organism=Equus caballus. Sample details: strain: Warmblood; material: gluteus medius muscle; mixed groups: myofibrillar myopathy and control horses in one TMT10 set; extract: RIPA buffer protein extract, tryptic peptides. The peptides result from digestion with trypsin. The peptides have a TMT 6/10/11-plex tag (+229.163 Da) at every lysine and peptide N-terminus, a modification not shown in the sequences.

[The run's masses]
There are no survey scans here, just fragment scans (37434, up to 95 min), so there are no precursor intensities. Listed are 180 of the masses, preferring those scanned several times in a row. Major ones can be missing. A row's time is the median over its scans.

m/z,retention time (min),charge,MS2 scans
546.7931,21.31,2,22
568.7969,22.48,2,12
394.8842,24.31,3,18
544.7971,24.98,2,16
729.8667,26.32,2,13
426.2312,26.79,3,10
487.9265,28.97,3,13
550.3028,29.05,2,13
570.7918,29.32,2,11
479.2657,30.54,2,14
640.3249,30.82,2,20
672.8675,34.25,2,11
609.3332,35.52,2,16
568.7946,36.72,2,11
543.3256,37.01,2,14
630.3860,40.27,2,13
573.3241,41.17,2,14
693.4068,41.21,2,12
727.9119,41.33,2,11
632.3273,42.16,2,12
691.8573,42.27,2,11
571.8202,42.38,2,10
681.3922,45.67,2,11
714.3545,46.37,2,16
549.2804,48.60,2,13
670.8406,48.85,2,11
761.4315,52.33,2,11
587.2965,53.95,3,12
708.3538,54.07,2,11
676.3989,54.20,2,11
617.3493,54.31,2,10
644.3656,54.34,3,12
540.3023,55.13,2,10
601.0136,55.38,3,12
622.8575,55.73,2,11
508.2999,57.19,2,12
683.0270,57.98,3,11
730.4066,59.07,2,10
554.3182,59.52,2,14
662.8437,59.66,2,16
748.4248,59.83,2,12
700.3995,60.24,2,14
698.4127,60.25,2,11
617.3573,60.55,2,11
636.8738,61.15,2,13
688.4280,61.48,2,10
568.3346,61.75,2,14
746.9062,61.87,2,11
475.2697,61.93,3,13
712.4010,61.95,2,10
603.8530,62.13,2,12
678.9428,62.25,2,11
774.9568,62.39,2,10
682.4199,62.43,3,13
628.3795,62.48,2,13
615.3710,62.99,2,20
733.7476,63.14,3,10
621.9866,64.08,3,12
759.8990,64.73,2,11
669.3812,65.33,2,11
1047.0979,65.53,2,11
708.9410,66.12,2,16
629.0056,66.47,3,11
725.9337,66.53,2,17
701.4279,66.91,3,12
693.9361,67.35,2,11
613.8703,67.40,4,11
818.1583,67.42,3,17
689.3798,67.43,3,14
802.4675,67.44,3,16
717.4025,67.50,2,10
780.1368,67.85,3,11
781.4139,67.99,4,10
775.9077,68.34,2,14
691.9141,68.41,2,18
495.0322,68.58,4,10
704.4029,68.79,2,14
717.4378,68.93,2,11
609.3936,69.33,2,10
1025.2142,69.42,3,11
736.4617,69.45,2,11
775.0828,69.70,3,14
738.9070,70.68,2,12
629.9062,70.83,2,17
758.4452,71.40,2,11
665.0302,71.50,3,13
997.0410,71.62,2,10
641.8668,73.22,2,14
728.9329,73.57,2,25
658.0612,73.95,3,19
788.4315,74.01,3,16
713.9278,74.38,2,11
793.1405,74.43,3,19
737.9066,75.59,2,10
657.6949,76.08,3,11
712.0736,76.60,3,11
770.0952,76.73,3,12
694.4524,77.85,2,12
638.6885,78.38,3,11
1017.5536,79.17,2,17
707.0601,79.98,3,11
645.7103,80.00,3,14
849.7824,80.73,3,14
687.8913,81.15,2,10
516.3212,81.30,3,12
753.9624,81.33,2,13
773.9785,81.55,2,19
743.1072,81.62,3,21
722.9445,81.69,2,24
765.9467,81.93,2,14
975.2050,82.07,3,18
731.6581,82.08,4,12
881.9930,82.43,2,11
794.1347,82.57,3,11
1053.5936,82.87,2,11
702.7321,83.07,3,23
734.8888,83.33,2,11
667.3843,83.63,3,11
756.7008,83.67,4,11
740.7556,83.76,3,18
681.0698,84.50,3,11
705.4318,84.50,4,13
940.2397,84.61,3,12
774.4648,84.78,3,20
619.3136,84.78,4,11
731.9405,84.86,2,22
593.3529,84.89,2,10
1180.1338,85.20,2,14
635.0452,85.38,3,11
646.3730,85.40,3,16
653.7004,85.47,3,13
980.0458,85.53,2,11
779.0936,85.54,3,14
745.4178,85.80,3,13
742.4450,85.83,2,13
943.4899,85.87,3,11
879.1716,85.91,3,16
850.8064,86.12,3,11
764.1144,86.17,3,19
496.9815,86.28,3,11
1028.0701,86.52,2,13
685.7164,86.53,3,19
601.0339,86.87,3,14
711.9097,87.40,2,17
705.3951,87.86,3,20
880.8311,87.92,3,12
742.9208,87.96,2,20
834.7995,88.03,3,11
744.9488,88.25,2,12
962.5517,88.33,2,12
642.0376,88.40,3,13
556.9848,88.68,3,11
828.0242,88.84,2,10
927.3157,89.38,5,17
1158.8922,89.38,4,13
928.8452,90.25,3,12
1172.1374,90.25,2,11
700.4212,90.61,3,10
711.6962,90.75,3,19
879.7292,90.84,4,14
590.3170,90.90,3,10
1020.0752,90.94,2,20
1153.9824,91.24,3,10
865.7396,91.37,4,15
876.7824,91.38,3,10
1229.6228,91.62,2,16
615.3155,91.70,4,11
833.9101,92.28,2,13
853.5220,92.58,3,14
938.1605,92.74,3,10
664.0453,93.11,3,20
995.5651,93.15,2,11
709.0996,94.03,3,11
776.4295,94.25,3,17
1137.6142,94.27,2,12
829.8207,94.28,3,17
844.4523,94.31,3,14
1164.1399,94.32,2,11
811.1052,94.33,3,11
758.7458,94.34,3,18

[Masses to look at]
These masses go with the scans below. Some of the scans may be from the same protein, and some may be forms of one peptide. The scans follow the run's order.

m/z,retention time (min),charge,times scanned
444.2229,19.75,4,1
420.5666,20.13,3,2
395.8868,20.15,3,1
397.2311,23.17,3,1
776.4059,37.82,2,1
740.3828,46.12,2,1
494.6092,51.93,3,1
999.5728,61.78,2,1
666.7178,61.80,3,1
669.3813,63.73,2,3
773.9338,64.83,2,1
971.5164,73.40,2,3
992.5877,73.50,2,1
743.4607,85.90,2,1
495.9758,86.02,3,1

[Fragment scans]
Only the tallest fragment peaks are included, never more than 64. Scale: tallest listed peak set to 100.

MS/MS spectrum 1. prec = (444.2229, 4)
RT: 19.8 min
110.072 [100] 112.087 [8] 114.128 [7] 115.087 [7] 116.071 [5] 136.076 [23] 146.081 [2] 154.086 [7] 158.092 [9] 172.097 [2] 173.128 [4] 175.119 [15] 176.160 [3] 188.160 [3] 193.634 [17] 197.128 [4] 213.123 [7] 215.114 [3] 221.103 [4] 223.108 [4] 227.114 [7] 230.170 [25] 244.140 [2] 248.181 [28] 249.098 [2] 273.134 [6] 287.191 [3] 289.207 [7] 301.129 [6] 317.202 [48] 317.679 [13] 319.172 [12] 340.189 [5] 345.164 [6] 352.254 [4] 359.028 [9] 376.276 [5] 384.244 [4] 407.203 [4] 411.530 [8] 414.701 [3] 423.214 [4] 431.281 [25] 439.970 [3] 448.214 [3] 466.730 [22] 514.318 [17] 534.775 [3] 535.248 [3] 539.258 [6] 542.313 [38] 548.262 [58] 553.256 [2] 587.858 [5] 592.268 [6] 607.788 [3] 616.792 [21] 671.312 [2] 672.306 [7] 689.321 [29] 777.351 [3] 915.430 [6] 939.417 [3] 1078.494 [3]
Top hit: SPQHYSRPGSESGR
Match probability: 0.99
From: Actin-binding LIM protein 2 (ABLIM2, F6XGG7)
Identified fragments:
175.12: y(1)
319.17: y(3)
448.21: y(4)
535.25: y(5)
592.27: y(6)
689.32: y(7)
345.16: y(7)(2+)
423.21: y(8)(2+)
466.73: y(9)(2+)
548.26: y(10)(2+)
616.79: y(11)(2+)
411.53: y(11)(3+)
317.20: b(1)
542.31: b(3)
340.19: b(4)(2+)
158.09: y(1)-NH3
215.11: y(2)-NH3
671.31: y(7)-H2O
414.70: y(8)-NH3(2+)
915.43: y(9)-NH3
1078.49: y(10)-NH3
539.26: y(10)-H2O(2+)
607.79: y(11)-H2O(2+)
534.78: b(7)-NH3(2+)
289.21: a(1)
514.32: a(3)
439.97: precursor-NH3(4+)
244.14: int SR
273.13: int HY-CO
301.13: int HY
407.20: int YSR
110.07: immonium H
112.09: immonium R-NH3
136.08: immonium Y
230.17: cleaved tag

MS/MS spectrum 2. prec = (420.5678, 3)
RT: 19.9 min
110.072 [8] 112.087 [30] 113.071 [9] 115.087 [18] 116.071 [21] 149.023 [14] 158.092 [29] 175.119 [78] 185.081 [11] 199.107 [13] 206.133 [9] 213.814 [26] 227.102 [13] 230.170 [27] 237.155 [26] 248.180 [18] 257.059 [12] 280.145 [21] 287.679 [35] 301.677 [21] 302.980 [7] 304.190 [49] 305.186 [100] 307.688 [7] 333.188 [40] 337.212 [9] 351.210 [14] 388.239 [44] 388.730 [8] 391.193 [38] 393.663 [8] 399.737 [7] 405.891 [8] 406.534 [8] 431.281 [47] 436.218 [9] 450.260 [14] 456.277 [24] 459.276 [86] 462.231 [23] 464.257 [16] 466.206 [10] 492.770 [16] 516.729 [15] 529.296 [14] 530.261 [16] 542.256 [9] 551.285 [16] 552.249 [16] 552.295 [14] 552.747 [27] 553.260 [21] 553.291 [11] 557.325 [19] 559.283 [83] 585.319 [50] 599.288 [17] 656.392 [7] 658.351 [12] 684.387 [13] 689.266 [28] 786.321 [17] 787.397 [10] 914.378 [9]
Top hit: SREVPEGTR
Match probability: 0.99
From: Myopalladin (MYPN, F7CVQ7)
Identified fragments:
175.12: y(1)
333.19: y(3)
462.23: y(4)
559.28: y(5)
280.15: y(5)(2+)
658.35: y(6)
787.40: y(7)
237.16: b(2)(2+)
301.68: b(3)(2+)
351.21: b(4)(2+)
399.74: b(5)(2+)
464.26: b(6)(2+)
492.77: b(7)(2+)
158.09: y(1)-NH3
542.26: y(5)-NH3
456.28: b(2)-NH3
585.32: b(3)-NH3
684.39: b(4)-NH3
112.09: immonium R-NH3
230.17: cleaved tag

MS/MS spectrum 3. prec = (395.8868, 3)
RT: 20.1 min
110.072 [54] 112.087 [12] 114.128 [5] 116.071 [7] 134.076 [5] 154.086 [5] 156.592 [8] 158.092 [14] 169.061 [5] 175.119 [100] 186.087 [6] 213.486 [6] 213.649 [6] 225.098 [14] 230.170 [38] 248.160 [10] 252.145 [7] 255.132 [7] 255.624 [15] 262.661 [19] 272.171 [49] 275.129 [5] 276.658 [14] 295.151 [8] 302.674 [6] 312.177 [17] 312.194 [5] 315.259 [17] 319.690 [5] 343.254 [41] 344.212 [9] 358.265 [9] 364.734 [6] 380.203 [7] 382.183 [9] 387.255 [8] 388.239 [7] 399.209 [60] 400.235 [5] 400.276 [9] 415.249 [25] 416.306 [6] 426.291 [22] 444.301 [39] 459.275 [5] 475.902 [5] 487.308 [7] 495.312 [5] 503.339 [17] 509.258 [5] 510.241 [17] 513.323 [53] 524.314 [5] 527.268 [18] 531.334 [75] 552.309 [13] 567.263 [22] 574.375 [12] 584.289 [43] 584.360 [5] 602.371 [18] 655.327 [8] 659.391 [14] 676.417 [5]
Top hit: LTSAGQSHR
Match probability: 0.99
From: Myopalladin (MYPN, F7CVQ7)
Identified fragments:
175.12: y(1)
312.18: y(2)
156.59: y(2)(2+)
399.21: y(3)
527.27: y(4)
584.29: y(5)
655.33: y(6)
343.25: b(1)
444.30: b(2)
531.33: b(3)
602.37: b(4)
659.39: b(5)
158.09: y(1)-NH3
295.15: y(2)-NH3
382.18: y(3)-NH3
509.26: y(4)-H2O
510.24: y(4)-NH3
255.13: y(4)-H2O(2+)
255.62: y(4)-NH3(2+)
567.26: y(5)-NH3
426.29: b(2)-H2O
513.32: b(3)-H2O
584.36: b(4)-H2O
315.26: a(1)
416.31: a(2)
503.34: a(3)
574.38: a(4)
186.09: int GQ
225.10: int SH
110.07: immonium H
112.09: immonium R-NH3
230.17: cleaved tag

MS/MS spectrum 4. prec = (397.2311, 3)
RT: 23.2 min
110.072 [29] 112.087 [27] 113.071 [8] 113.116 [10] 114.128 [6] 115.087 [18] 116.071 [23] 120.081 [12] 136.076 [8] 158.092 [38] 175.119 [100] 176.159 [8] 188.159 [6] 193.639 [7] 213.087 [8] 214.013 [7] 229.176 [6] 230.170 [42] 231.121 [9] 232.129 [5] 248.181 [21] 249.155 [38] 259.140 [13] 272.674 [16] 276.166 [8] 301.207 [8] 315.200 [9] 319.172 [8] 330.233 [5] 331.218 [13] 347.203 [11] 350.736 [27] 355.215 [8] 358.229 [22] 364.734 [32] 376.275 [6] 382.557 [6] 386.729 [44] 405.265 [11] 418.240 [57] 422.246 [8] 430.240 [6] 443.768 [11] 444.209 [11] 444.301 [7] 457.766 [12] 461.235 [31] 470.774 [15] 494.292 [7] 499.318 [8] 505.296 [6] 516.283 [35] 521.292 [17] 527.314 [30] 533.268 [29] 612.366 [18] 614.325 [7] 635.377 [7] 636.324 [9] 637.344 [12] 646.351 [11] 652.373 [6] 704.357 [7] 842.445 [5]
Top hit: TGRIDAATR
Match probability: 0.99
From: Fibrinogen gamma chain (FGG, F6W2Y1)
Identified fragments:
175.12: y(1)
276.17: y(2)
347.20: y(3)
418.24: y(4)
533.27: y(5)
646.35: y(6)
430.24: y(8)(2+)
331.22: b(1)
272.67: b(3)(2+)
386.73: b(5)(2+)
422.25: b(6)(2+)
457.77: b(7)(2+)
158.09: y(1)-NH3
259.14: y(2)-NH3
842.45: y(8)-NH3
527.31: b(3)-NH3
112.09: immonium R-NH3
230.17: cleaved tag

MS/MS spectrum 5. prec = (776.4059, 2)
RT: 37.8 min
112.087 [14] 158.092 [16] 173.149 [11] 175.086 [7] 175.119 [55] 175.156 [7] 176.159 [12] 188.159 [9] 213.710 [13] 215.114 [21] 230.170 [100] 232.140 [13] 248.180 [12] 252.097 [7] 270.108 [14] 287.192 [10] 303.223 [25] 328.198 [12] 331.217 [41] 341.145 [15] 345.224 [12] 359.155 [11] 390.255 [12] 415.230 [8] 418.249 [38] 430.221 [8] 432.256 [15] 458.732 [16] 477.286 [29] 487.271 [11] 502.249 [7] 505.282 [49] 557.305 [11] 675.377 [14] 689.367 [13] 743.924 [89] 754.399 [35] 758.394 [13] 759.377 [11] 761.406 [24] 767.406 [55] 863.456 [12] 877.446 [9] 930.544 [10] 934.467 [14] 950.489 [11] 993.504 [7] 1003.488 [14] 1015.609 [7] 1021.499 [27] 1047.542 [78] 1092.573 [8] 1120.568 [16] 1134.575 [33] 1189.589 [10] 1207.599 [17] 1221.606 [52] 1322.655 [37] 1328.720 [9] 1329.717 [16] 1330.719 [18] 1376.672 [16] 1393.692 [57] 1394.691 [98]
Top hit: TSSPSSTGSVSLGR
Match probability: 0.99
From: Actin-binding LIM protein 2 (ABLIM2, F6XGG7)
Identified fragments:
175.12: y(1)
232.14: y(2)
345.22: y(3)
432.26: y(4)
675.38: y(7)
863.46: y(9)
950.49: y(10)
1047.54: y(11)
1134.58: y(12)
1221.61: y(13)
331.22: b(1)
418.25: b(2)
505.28: b(3)
689.37: b(5)
877.45: b(7)
934.47: b(8)
1021.50: b(9)
1120.57: b(10)
1207.60: b(11)
158.09: y(1)-NH3
215.11: y(2)-NH3
328.20: y(3)-NH3
415.23: y(4)-NH3
487.27: b(3)-H2O
758.39: b(6)-H2O
1003.49: b(9)-H2O
1189.59: b(11)-H2O
303.22: a(1)
390.26: a(2)
477.29: a(3)
993.50: a(9)
1092.57: a(10)
767.41: precursor-H2O(2+)
359.16: int SSPS
112.09: immonium R-NH3
230.17: cleaved tag

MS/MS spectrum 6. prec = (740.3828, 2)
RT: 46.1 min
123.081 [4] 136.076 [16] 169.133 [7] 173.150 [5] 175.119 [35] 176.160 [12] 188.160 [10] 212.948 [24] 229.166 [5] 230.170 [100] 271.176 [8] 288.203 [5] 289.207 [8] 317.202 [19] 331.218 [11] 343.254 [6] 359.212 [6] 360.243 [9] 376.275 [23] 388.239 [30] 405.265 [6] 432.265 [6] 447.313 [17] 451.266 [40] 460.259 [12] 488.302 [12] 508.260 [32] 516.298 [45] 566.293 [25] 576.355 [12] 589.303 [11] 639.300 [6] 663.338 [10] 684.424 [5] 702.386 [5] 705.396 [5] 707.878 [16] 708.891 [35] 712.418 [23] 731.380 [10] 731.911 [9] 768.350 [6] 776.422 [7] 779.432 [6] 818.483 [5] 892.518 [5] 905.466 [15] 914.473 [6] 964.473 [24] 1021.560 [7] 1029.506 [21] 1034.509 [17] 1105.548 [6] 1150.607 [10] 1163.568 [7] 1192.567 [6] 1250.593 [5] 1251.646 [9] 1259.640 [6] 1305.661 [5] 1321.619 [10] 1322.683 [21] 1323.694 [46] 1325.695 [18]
Top hit: SAQPVSDDYIR
Match probability: 0.99
From: Myopalladin (MYPN, F7CVQ7)
Identified fragments:
175.12: y(1)
288.20: y(2)
451.27: y(3)
566.29: y(4)
768.35: y(6)
964.47: y(8)
1163.57: y(10)
317.20: b(1)
388.24: b(2)
516.30: b(3)
712.42: b(5)
914.47: b(7)
1029.51: b(8)
1192.57: b(9)
1305.66: b(10)
271.18: y(2)-NH3
289.21: a(1)
360.24: a(2)
488.30: a(3)
684.42: a(5)
731.38: precursor-H2O(2+)
136.08: immonium Y
230.17: cleaved tag

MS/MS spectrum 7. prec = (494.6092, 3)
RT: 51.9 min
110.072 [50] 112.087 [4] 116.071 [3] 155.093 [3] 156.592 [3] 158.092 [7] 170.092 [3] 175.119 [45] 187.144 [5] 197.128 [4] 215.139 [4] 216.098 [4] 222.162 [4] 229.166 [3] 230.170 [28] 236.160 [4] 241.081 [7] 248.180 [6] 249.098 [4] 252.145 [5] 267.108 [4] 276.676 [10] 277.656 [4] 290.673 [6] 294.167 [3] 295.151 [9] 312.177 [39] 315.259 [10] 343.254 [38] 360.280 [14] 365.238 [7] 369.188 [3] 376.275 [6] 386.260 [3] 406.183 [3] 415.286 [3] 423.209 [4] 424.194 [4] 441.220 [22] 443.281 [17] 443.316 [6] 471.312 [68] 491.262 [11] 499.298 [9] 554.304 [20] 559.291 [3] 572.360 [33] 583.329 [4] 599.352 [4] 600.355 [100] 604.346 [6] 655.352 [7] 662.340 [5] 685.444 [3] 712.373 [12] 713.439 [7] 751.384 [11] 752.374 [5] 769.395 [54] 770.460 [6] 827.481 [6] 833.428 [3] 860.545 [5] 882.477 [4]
Top hit: LQELGGTLEHR
Match probability: 0.99
From: Thiamine-triphosphatase (THTPA, F7DU01)
Identified fragments:
175.12: y(1)
312.18: y(2)
156.59: y(2)(2+)
441.22: y(3)
554.30: y(4)
277.66: y(4)(2+)
655.35: y(5)
712.37: y(6)
769.40: y(7)
882.48: y(8)
343.25: b(1)
471.31: b(2)
600.36: b(3)
713.44: b(4)
770.46: b(5)
827.48: b(6)
158.09: y(1)-NH3
294.17: y(2)-H2O
295.15: y(2)-NH3
423.21: y(3)-H2O
424.19: y(3)-NH3
751.38: y(7)-H2O
752.37: y(7)-NH3
583.33: b(3)-NH3
315.26: a(1)
443.32: a(2)
572.36: a(3)
685.44: a(4)
187.14: int TL-CO
197.13: int TL-H2O
215.14: int TL
216.10: int GGT
249.10: int EH-H2O
267.11: int EH
110.07: immonium H
112.09: immonium R-NH3
230.17: cleaved tag

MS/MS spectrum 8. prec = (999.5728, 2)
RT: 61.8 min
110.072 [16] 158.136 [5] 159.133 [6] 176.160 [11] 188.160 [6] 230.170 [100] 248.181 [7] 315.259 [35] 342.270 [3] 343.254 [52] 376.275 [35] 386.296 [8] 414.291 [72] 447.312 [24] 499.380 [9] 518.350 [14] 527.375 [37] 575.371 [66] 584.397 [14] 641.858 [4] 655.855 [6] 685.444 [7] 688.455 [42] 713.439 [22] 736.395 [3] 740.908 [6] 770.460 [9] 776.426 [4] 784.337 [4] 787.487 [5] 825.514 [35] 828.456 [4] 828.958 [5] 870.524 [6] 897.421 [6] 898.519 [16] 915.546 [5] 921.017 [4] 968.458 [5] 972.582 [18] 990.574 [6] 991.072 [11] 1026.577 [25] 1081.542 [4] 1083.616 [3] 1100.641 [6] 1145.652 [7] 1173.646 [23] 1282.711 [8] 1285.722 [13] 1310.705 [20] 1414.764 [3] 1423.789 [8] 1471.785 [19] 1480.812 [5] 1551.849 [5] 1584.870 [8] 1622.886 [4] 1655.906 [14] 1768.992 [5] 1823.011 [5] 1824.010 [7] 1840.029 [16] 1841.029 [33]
Top hit: IAIGEGQQFHLGAAK
Match probability: 0.99
From: Fibrinogen gamma chain (FGG, F6W2Y1)
Identified fragments:
376.28: y(1)
447.31: y(2)
518.35: y(3)
575.37: y(4)
688.46: y(5)
825.51: y(6)
972.58: y(7)
1100.64: y(8)
1285.72: y(10)
1414.76: y(11)
1471.79: y(12)
736.40: y(12)(2+)
1584.87: y(13)
1655.91: y(14)
828.46: y(14)(2+)
343.25: b(1)
414.29: b(2)
527.38: b(3)
584.40: b(4)
713.44: b(5)
770.46: b(6)
898.52: b(7)
1026.58: b(8)
1173.65: b(9)
1310.71: b(10)
655.86: b(10)(2+)
1423.79: b(11)
1480.81: b(12)
740.91: b(12)(2+)
1551.85: b(13)
776.43: b(13)(2+)
1622.89: b(14)
1083.62: y(8)-NH3
315.26: a(1)
386.30: a(2)
499.38: a(3)
685.44: a(5)
870.52: a(7)
1145.65: a(9)
1282.71: a(10)
990.57: precursor-H2O(2+)
991.07: precursor-NH3(2+)
110.07: immonium H
230.17: cleaved tag
828.96: y(14)(2+) M+1

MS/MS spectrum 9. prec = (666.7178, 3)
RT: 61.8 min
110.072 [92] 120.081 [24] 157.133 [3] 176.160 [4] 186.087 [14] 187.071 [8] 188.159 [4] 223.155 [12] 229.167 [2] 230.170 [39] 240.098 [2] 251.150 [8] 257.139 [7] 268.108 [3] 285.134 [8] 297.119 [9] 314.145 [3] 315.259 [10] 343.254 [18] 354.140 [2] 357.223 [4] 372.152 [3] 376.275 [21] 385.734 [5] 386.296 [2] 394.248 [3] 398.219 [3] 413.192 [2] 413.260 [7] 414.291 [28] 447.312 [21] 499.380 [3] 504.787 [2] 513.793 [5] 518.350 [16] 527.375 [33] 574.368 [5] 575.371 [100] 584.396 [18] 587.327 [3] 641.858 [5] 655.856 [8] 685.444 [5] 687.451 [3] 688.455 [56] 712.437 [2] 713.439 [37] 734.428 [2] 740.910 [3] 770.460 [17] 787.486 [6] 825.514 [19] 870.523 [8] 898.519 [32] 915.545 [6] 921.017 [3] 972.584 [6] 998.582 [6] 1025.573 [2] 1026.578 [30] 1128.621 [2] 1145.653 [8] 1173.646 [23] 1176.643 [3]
Same neutral mass as scan 8, at another charge and at about the same time. Shared peaks include that scan's b(12)(2+), y(1), y(2), y(3), y(4), y(5), y(6) and y(7).
Top hit: IAIGEGQQFHLGAAK
Match probability: 0.99
From: Fibrinogen gamma chain (FGG, F6W2Y1)
Identified fragments:
376.28: y(1)
447.31: y(2)
518.35: y(3)
575.37: y(4)
688.46: y(5)
825.51: y(6)
413.26: y(6)(2+)
972.58: y(7)
343.25: b(1)
414.29: b(2)
527.38: b(3)
584.40: b(4)
713.44: b(5)
770.46: b(6)
898.52: b(7)
1026.58: b(8)
1173.65: b(9)
655.86: b(10)(2+)
740.91: b(12)(2+)
315.26: a(1)
386.30: a(2)
499.38: a(3)
685.44: a(5)
870.52: a(7)
998.58: a(8)
1145.65: a(9)
186.09: int GQ
187.07: int GE
223.16: int HL-CO
251.15: int HL
257.14: int FH-CO
285.13: int FH
314.15: int GQQ
372.15: int GEGQ
398.22: int FHL
413.19: int QFH
110.07: immonium H
120.08: immonium F
230.17: cleaved tag

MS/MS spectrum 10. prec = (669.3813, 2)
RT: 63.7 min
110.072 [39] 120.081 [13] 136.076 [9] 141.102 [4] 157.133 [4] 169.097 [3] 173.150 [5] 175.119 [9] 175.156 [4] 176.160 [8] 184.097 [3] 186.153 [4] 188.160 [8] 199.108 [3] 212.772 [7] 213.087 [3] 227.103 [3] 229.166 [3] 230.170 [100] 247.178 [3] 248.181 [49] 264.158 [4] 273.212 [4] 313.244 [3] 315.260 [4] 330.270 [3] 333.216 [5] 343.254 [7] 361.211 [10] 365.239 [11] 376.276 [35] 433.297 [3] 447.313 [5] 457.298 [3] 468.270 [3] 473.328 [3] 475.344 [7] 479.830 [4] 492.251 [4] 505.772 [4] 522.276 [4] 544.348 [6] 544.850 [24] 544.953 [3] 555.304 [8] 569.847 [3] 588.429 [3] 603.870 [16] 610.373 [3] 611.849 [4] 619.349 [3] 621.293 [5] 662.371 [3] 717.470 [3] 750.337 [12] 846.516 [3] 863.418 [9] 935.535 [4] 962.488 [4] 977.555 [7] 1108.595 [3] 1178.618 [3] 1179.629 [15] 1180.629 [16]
Top hit: MMEEIVK
Match probability: 0.99
From: Fibrinogen gamma chain (FGG, F6W2Y1)
Identified fragments:
376.28: y(1)
475.34: y(2)
588.43: y(3)
717.47: y(4)
846.52: y(5)
977.56: y(6)
361.21: b(1)
492.25: b(2)
621.29: b(3)
750.34: b(4)
863.42: b(5)
962.49: b(6)
333.22: a(1)
230.17: cleaved tag

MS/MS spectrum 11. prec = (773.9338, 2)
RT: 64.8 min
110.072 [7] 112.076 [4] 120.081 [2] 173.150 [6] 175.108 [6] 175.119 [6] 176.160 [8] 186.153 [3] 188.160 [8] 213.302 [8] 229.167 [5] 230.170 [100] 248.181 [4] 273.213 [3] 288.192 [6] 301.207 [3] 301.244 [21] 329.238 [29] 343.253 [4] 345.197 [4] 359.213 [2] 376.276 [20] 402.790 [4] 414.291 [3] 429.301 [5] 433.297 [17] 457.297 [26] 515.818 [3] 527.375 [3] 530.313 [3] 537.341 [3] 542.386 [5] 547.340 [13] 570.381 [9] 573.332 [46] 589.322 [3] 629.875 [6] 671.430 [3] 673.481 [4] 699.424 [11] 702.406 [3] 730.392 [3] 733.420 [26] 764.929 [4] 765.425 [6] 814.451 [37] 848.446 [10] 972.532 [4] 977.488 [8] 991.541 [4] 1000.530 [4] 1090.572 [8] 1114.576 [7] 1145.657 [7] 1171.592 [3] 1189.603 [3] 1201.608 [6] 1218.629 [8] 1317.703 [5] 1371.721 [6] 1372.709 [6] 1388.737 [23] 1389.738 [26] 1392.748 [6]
Top hit: VQLEDWNGK
Match probability: 0.99
From: Fibrinogen gamma chain (FGG, F6W2Y1)
Identified fragments:
376.28: y(1)
433.30: y(2)
547.34: y(3)
733.42: y(4)
848.45: y(5)
977.49: y(6)
1090.57: y(7)
1218.63: y(8)
329.24: b(1)
457.30: b(2)
570.38: b(3)
699.42: b(4)
814.45: b(5)
1000.53: b(6)
1114.58: b(7)
1171.59: b(8)
530.31: y(3)-NH3
1201.61: y(8)-NH3
301.24: a(1)
429.30: a(2)
542.39: a(3)
671.43: a(4)
972.53: a(6)
764.93: precursor-H2O(2+)
765.43: precursor-NH3(2+)
230.17: cleaved tag

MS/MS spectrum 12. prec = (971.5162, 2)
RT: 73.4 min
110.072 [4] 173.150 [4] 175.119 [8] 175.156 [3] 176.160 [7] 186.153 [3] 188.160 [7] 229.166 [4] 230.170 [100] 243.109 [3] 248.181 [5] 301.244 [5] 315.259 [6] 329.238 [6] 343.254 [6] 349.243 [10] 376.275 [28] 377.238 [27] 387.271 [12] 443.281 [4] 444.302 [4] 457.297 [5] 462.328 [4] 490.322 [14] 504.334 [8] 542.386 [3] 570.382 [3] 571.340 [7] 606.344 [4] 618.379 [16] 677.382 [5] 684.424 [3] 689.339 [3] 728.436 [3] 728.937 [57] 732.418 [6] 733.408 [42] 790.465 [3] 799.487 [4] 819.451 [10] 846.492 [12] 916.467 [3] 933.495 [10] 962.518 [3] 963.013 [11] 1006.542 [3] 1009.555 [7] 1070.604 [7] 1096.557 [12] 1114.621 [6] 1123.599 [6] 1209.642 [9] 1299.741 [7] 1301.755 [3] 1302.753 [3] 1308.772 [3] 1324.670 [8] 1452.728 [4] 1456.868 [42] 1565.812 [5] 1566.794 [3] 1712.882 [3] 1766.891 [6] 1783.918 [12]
Top hit: FLQDIYNSNNQK
Match probability: 0.99
From: Fibrinogen gamma chain (FGG, F6W2Y1)
Identified fragments:
376.28: y(1)
504.33: y(2)
732.42: y(4)
819.45: y(5)
933.50: y(6)
1096.56: y(7)
1209.64: y(8)
1452.73: y(10)
1565.81: y(11)
377.24: b(1)
490.32: b(2)
618.38: b(3)
733.41: b(4)
846.49: b(5)
1009.56: b(6)
1123.60: b(7)
1324.67: b(9)
916.47: y(6)-NH3
349.24: a(1)
462.33: a(2)
962.52: precursor-H2O(2+)
963.01: precursor-NH3(2+)
230.17: cleaved tag
1566.79: y(11) M+1

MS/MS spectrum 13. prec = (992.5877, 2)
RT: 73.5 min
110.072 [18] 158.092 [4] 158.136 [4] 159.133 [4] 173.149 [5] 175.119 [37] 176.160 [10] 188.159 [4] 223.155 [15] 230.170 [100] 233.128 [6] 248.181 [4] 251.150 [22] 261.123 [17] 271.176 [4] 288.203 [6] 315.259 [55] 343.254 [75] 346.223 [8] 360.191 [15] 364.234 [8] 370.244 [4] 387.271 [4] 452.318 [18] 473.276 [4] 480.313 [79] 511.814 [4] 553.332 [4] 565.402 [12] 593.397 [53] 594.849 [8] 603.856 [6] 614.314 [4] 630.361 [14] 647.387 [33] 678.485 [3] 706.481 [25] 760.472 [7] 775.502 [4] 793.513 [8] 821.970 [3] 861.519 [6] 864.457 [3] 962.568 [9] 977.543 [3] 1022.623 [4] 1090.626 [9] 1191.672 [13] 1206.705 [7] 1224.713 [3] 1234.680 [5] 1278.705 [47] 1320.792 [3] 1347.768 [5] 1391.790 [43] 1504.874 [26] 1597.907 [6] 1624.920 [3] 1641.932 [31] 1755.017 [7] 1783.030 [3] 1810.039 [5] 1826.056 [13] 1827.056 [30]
Top hit: IHLISTQTTIPYVLR
Match probability: 0.99
From: Fibrinogen gamma chain (FGG, F6W2Y1)
Identified fragments:
175.12: y(1)
288.20: y(2)
387.27: y(3)
647.39: y(5)
760.47: y(6)
861.52: y(7)
962.57: y(8)
1090.63: y(9)
1191.67: y(10)
1278.71: y(11)
1391.79: y(12)
1504.87: y(13)
1641.93: y(14)
343.25: b(1)
480.31: b(2)
593.40: b(3)
706.48: b(4)
793.51: b(5)
1022.62: b(7)
511.81: b(7)(2+)
1224.71: b(9)
1597.91: b(12)
158.09: y(1)-NH3
271.18: y(2)-NH3
370.24: y(3)-NH3
630.36: y(5)-NH3
473.28: y(8)-NH3(2+)
775.50: b(5)-H2O
553.33: b(8)-H2O(2+)
1206.71: b(9)-H2O
603.86: b(9)-H2O(2+)
315.26: a(1)
452.32: a(2)
565.40: a(3)
678.49: a(4)
223.16: int HL-CO
233.13: int PY-CO
251.15: int HL
261.12: int PY
360.19: int PYV
364.23: int HLI
110.07: immonium H
230.17: cleaved tag

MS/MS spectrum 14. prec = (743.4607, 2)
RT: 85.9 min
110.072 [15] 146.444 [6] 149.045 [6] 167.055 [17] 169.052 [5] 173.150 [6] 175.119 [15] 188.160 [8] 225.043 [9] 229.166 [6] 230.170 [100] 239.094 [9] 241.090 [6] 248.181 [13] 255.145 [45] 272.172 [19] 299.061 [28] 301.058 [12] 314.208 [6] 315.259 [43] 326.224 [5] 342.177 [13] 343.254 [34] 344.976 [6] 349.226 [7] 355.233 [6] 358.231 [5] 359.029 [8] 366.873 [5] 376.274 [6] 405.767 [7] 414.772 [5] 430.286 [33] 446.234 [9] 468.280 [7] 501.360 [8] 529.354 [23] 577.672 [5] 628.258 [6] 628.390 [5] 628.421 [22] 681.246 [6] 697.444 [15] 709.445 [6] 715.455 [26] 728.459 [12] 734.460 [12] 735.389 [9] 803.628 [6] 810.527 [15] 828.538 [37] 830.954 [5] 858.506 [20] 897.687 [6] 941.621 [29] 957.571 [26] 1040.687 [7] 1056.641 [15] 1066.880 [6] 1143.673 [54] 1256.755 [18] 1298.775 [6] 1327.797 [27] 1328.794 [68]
Top hit: LSVVSLLVSSPR
Match probability: 0.99
From: Alpha-mannosidase (MAN2A2, A0A9L0T8V4)
Identified fragments:
175.12: y(1)
272.17: y(2)
446.23: y(4)
858.51: y(8)
957.57: y(9)
1056.64: y(10)
1143.67: y(11)
343.25: b(1)
430.29: b(2)
529.35: b(3)
628.42: b(4)
715.46: b(5)
828.54: b(6)
941.62: b(7)
1040.69: b(8)
255.15: y(2)-NH3
342.18: y(3)-NH3
697.44: b(5)-H2O
810.53: b(6)-H2O
315.26: a(1)
501.36: a(3)
734.46: precursor-H2O(2+)
314.21: int SLL
230.17: cleaved tag

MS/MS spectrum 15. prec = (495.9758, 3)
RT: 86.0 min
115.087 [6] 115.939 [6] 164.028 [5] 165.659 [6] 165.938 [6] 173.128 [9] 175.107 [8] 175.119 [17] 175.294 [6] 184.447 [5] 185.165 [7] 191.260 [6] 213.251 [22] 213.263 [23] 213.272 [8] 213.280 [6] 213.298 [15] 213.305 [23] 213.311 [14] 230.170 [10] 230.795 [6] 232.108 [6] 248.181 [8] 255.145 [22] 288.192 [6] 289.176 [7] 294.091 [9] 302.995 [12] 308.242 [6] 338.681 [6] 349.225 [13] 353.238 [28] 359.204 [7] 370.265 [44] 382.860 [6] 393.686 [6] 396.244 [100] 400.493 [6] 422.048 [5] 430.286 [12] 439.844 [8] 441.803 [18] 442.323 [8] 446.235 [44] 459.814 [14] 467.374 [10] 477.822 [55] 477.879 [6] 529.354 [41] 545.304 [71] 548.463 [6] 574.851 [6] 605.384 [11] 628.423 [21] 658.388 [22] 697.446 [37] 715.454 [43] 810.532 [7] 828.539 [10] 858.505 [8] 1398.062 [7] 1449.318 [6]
The same neutral mass as scan 14, at another charge and at about the same time. Recurring here: that scan's b(2), b(3), b(4), b(5), b(6), y(1), y(4) and y(8).
Top hit: LSVVSLLVSSPR
Match probability: 0.99
From: Alpha-mannosidase (MAN2A2, A0A9L0T8V4)
Identified fragments:
175.12: y(1)
359.20: y(3)
446.24: y(4)
545.30: y(5)
658.39: y(6)
858.51: y(8)
430.29: b(2)
529.35: b(3)
628.42: b(4)
715.45: b(5)
828.54: b(6)
255.15: y(2)-NH3
697.45: b(5)-H2O
810.53: b(6)-H2O
230.17: cleaved tag

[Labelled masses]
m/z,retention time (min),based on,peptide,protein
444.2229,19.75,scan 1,SPQHYSRPGSESGR,ABLIM2
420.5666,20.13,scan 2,SREVPEGTR,MYPN
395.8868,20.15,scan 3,LTSAGQSHR,MYPN
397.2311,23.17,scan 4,TGRIDAATR,FGG
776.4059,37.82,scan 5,TSSPSSTGSVSLGR,ABLIM2
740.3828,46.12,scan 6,SAQPVSDDYIR,MYPN
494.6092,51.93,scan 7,LQELGGTLEHR,THTPA
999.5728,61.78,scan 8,IAIGEGQQFHLGAAK,FGG
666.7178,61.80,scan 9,IAIGEGQQFHLGAAK,FGG
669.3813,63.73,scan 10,MMEEIVK,FGG
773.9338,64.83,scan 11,VQLEDWNGK,FGG
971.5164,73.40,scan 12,FLQDIYNSNNQK,FGG
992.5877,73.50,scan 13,IHLISTQTTIPYVLR,FGG
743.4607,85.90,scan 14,LSVVSLLVSSPR,MAN2A2
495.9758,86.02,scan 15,LSVVSLLVSSPR,MAN2A2

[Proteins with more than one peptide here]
- Scans 1 and 5: 2 peptides of Actin-binding LIM protein 2 (ABLIM2, F6XGG7). These scans cover residues 374-387 and 394-407 of its 680 residues.
- Scans 2, 3 and 6: 3 peptides of Myopalladin (MYPN, F7CVQ7). These scans cover residues 276-284, 865-875 and 1043-1051 of its 1318 residues.
- Scans 4, 8, 9, 10, 11, 12 and 13: 6 peptides of Fibrinogen gamma chain (FGG, F6W2Y1). These scans cover residues 102-110, 115-121, 135-146, 266-289 and 425-439 of its 444 residues.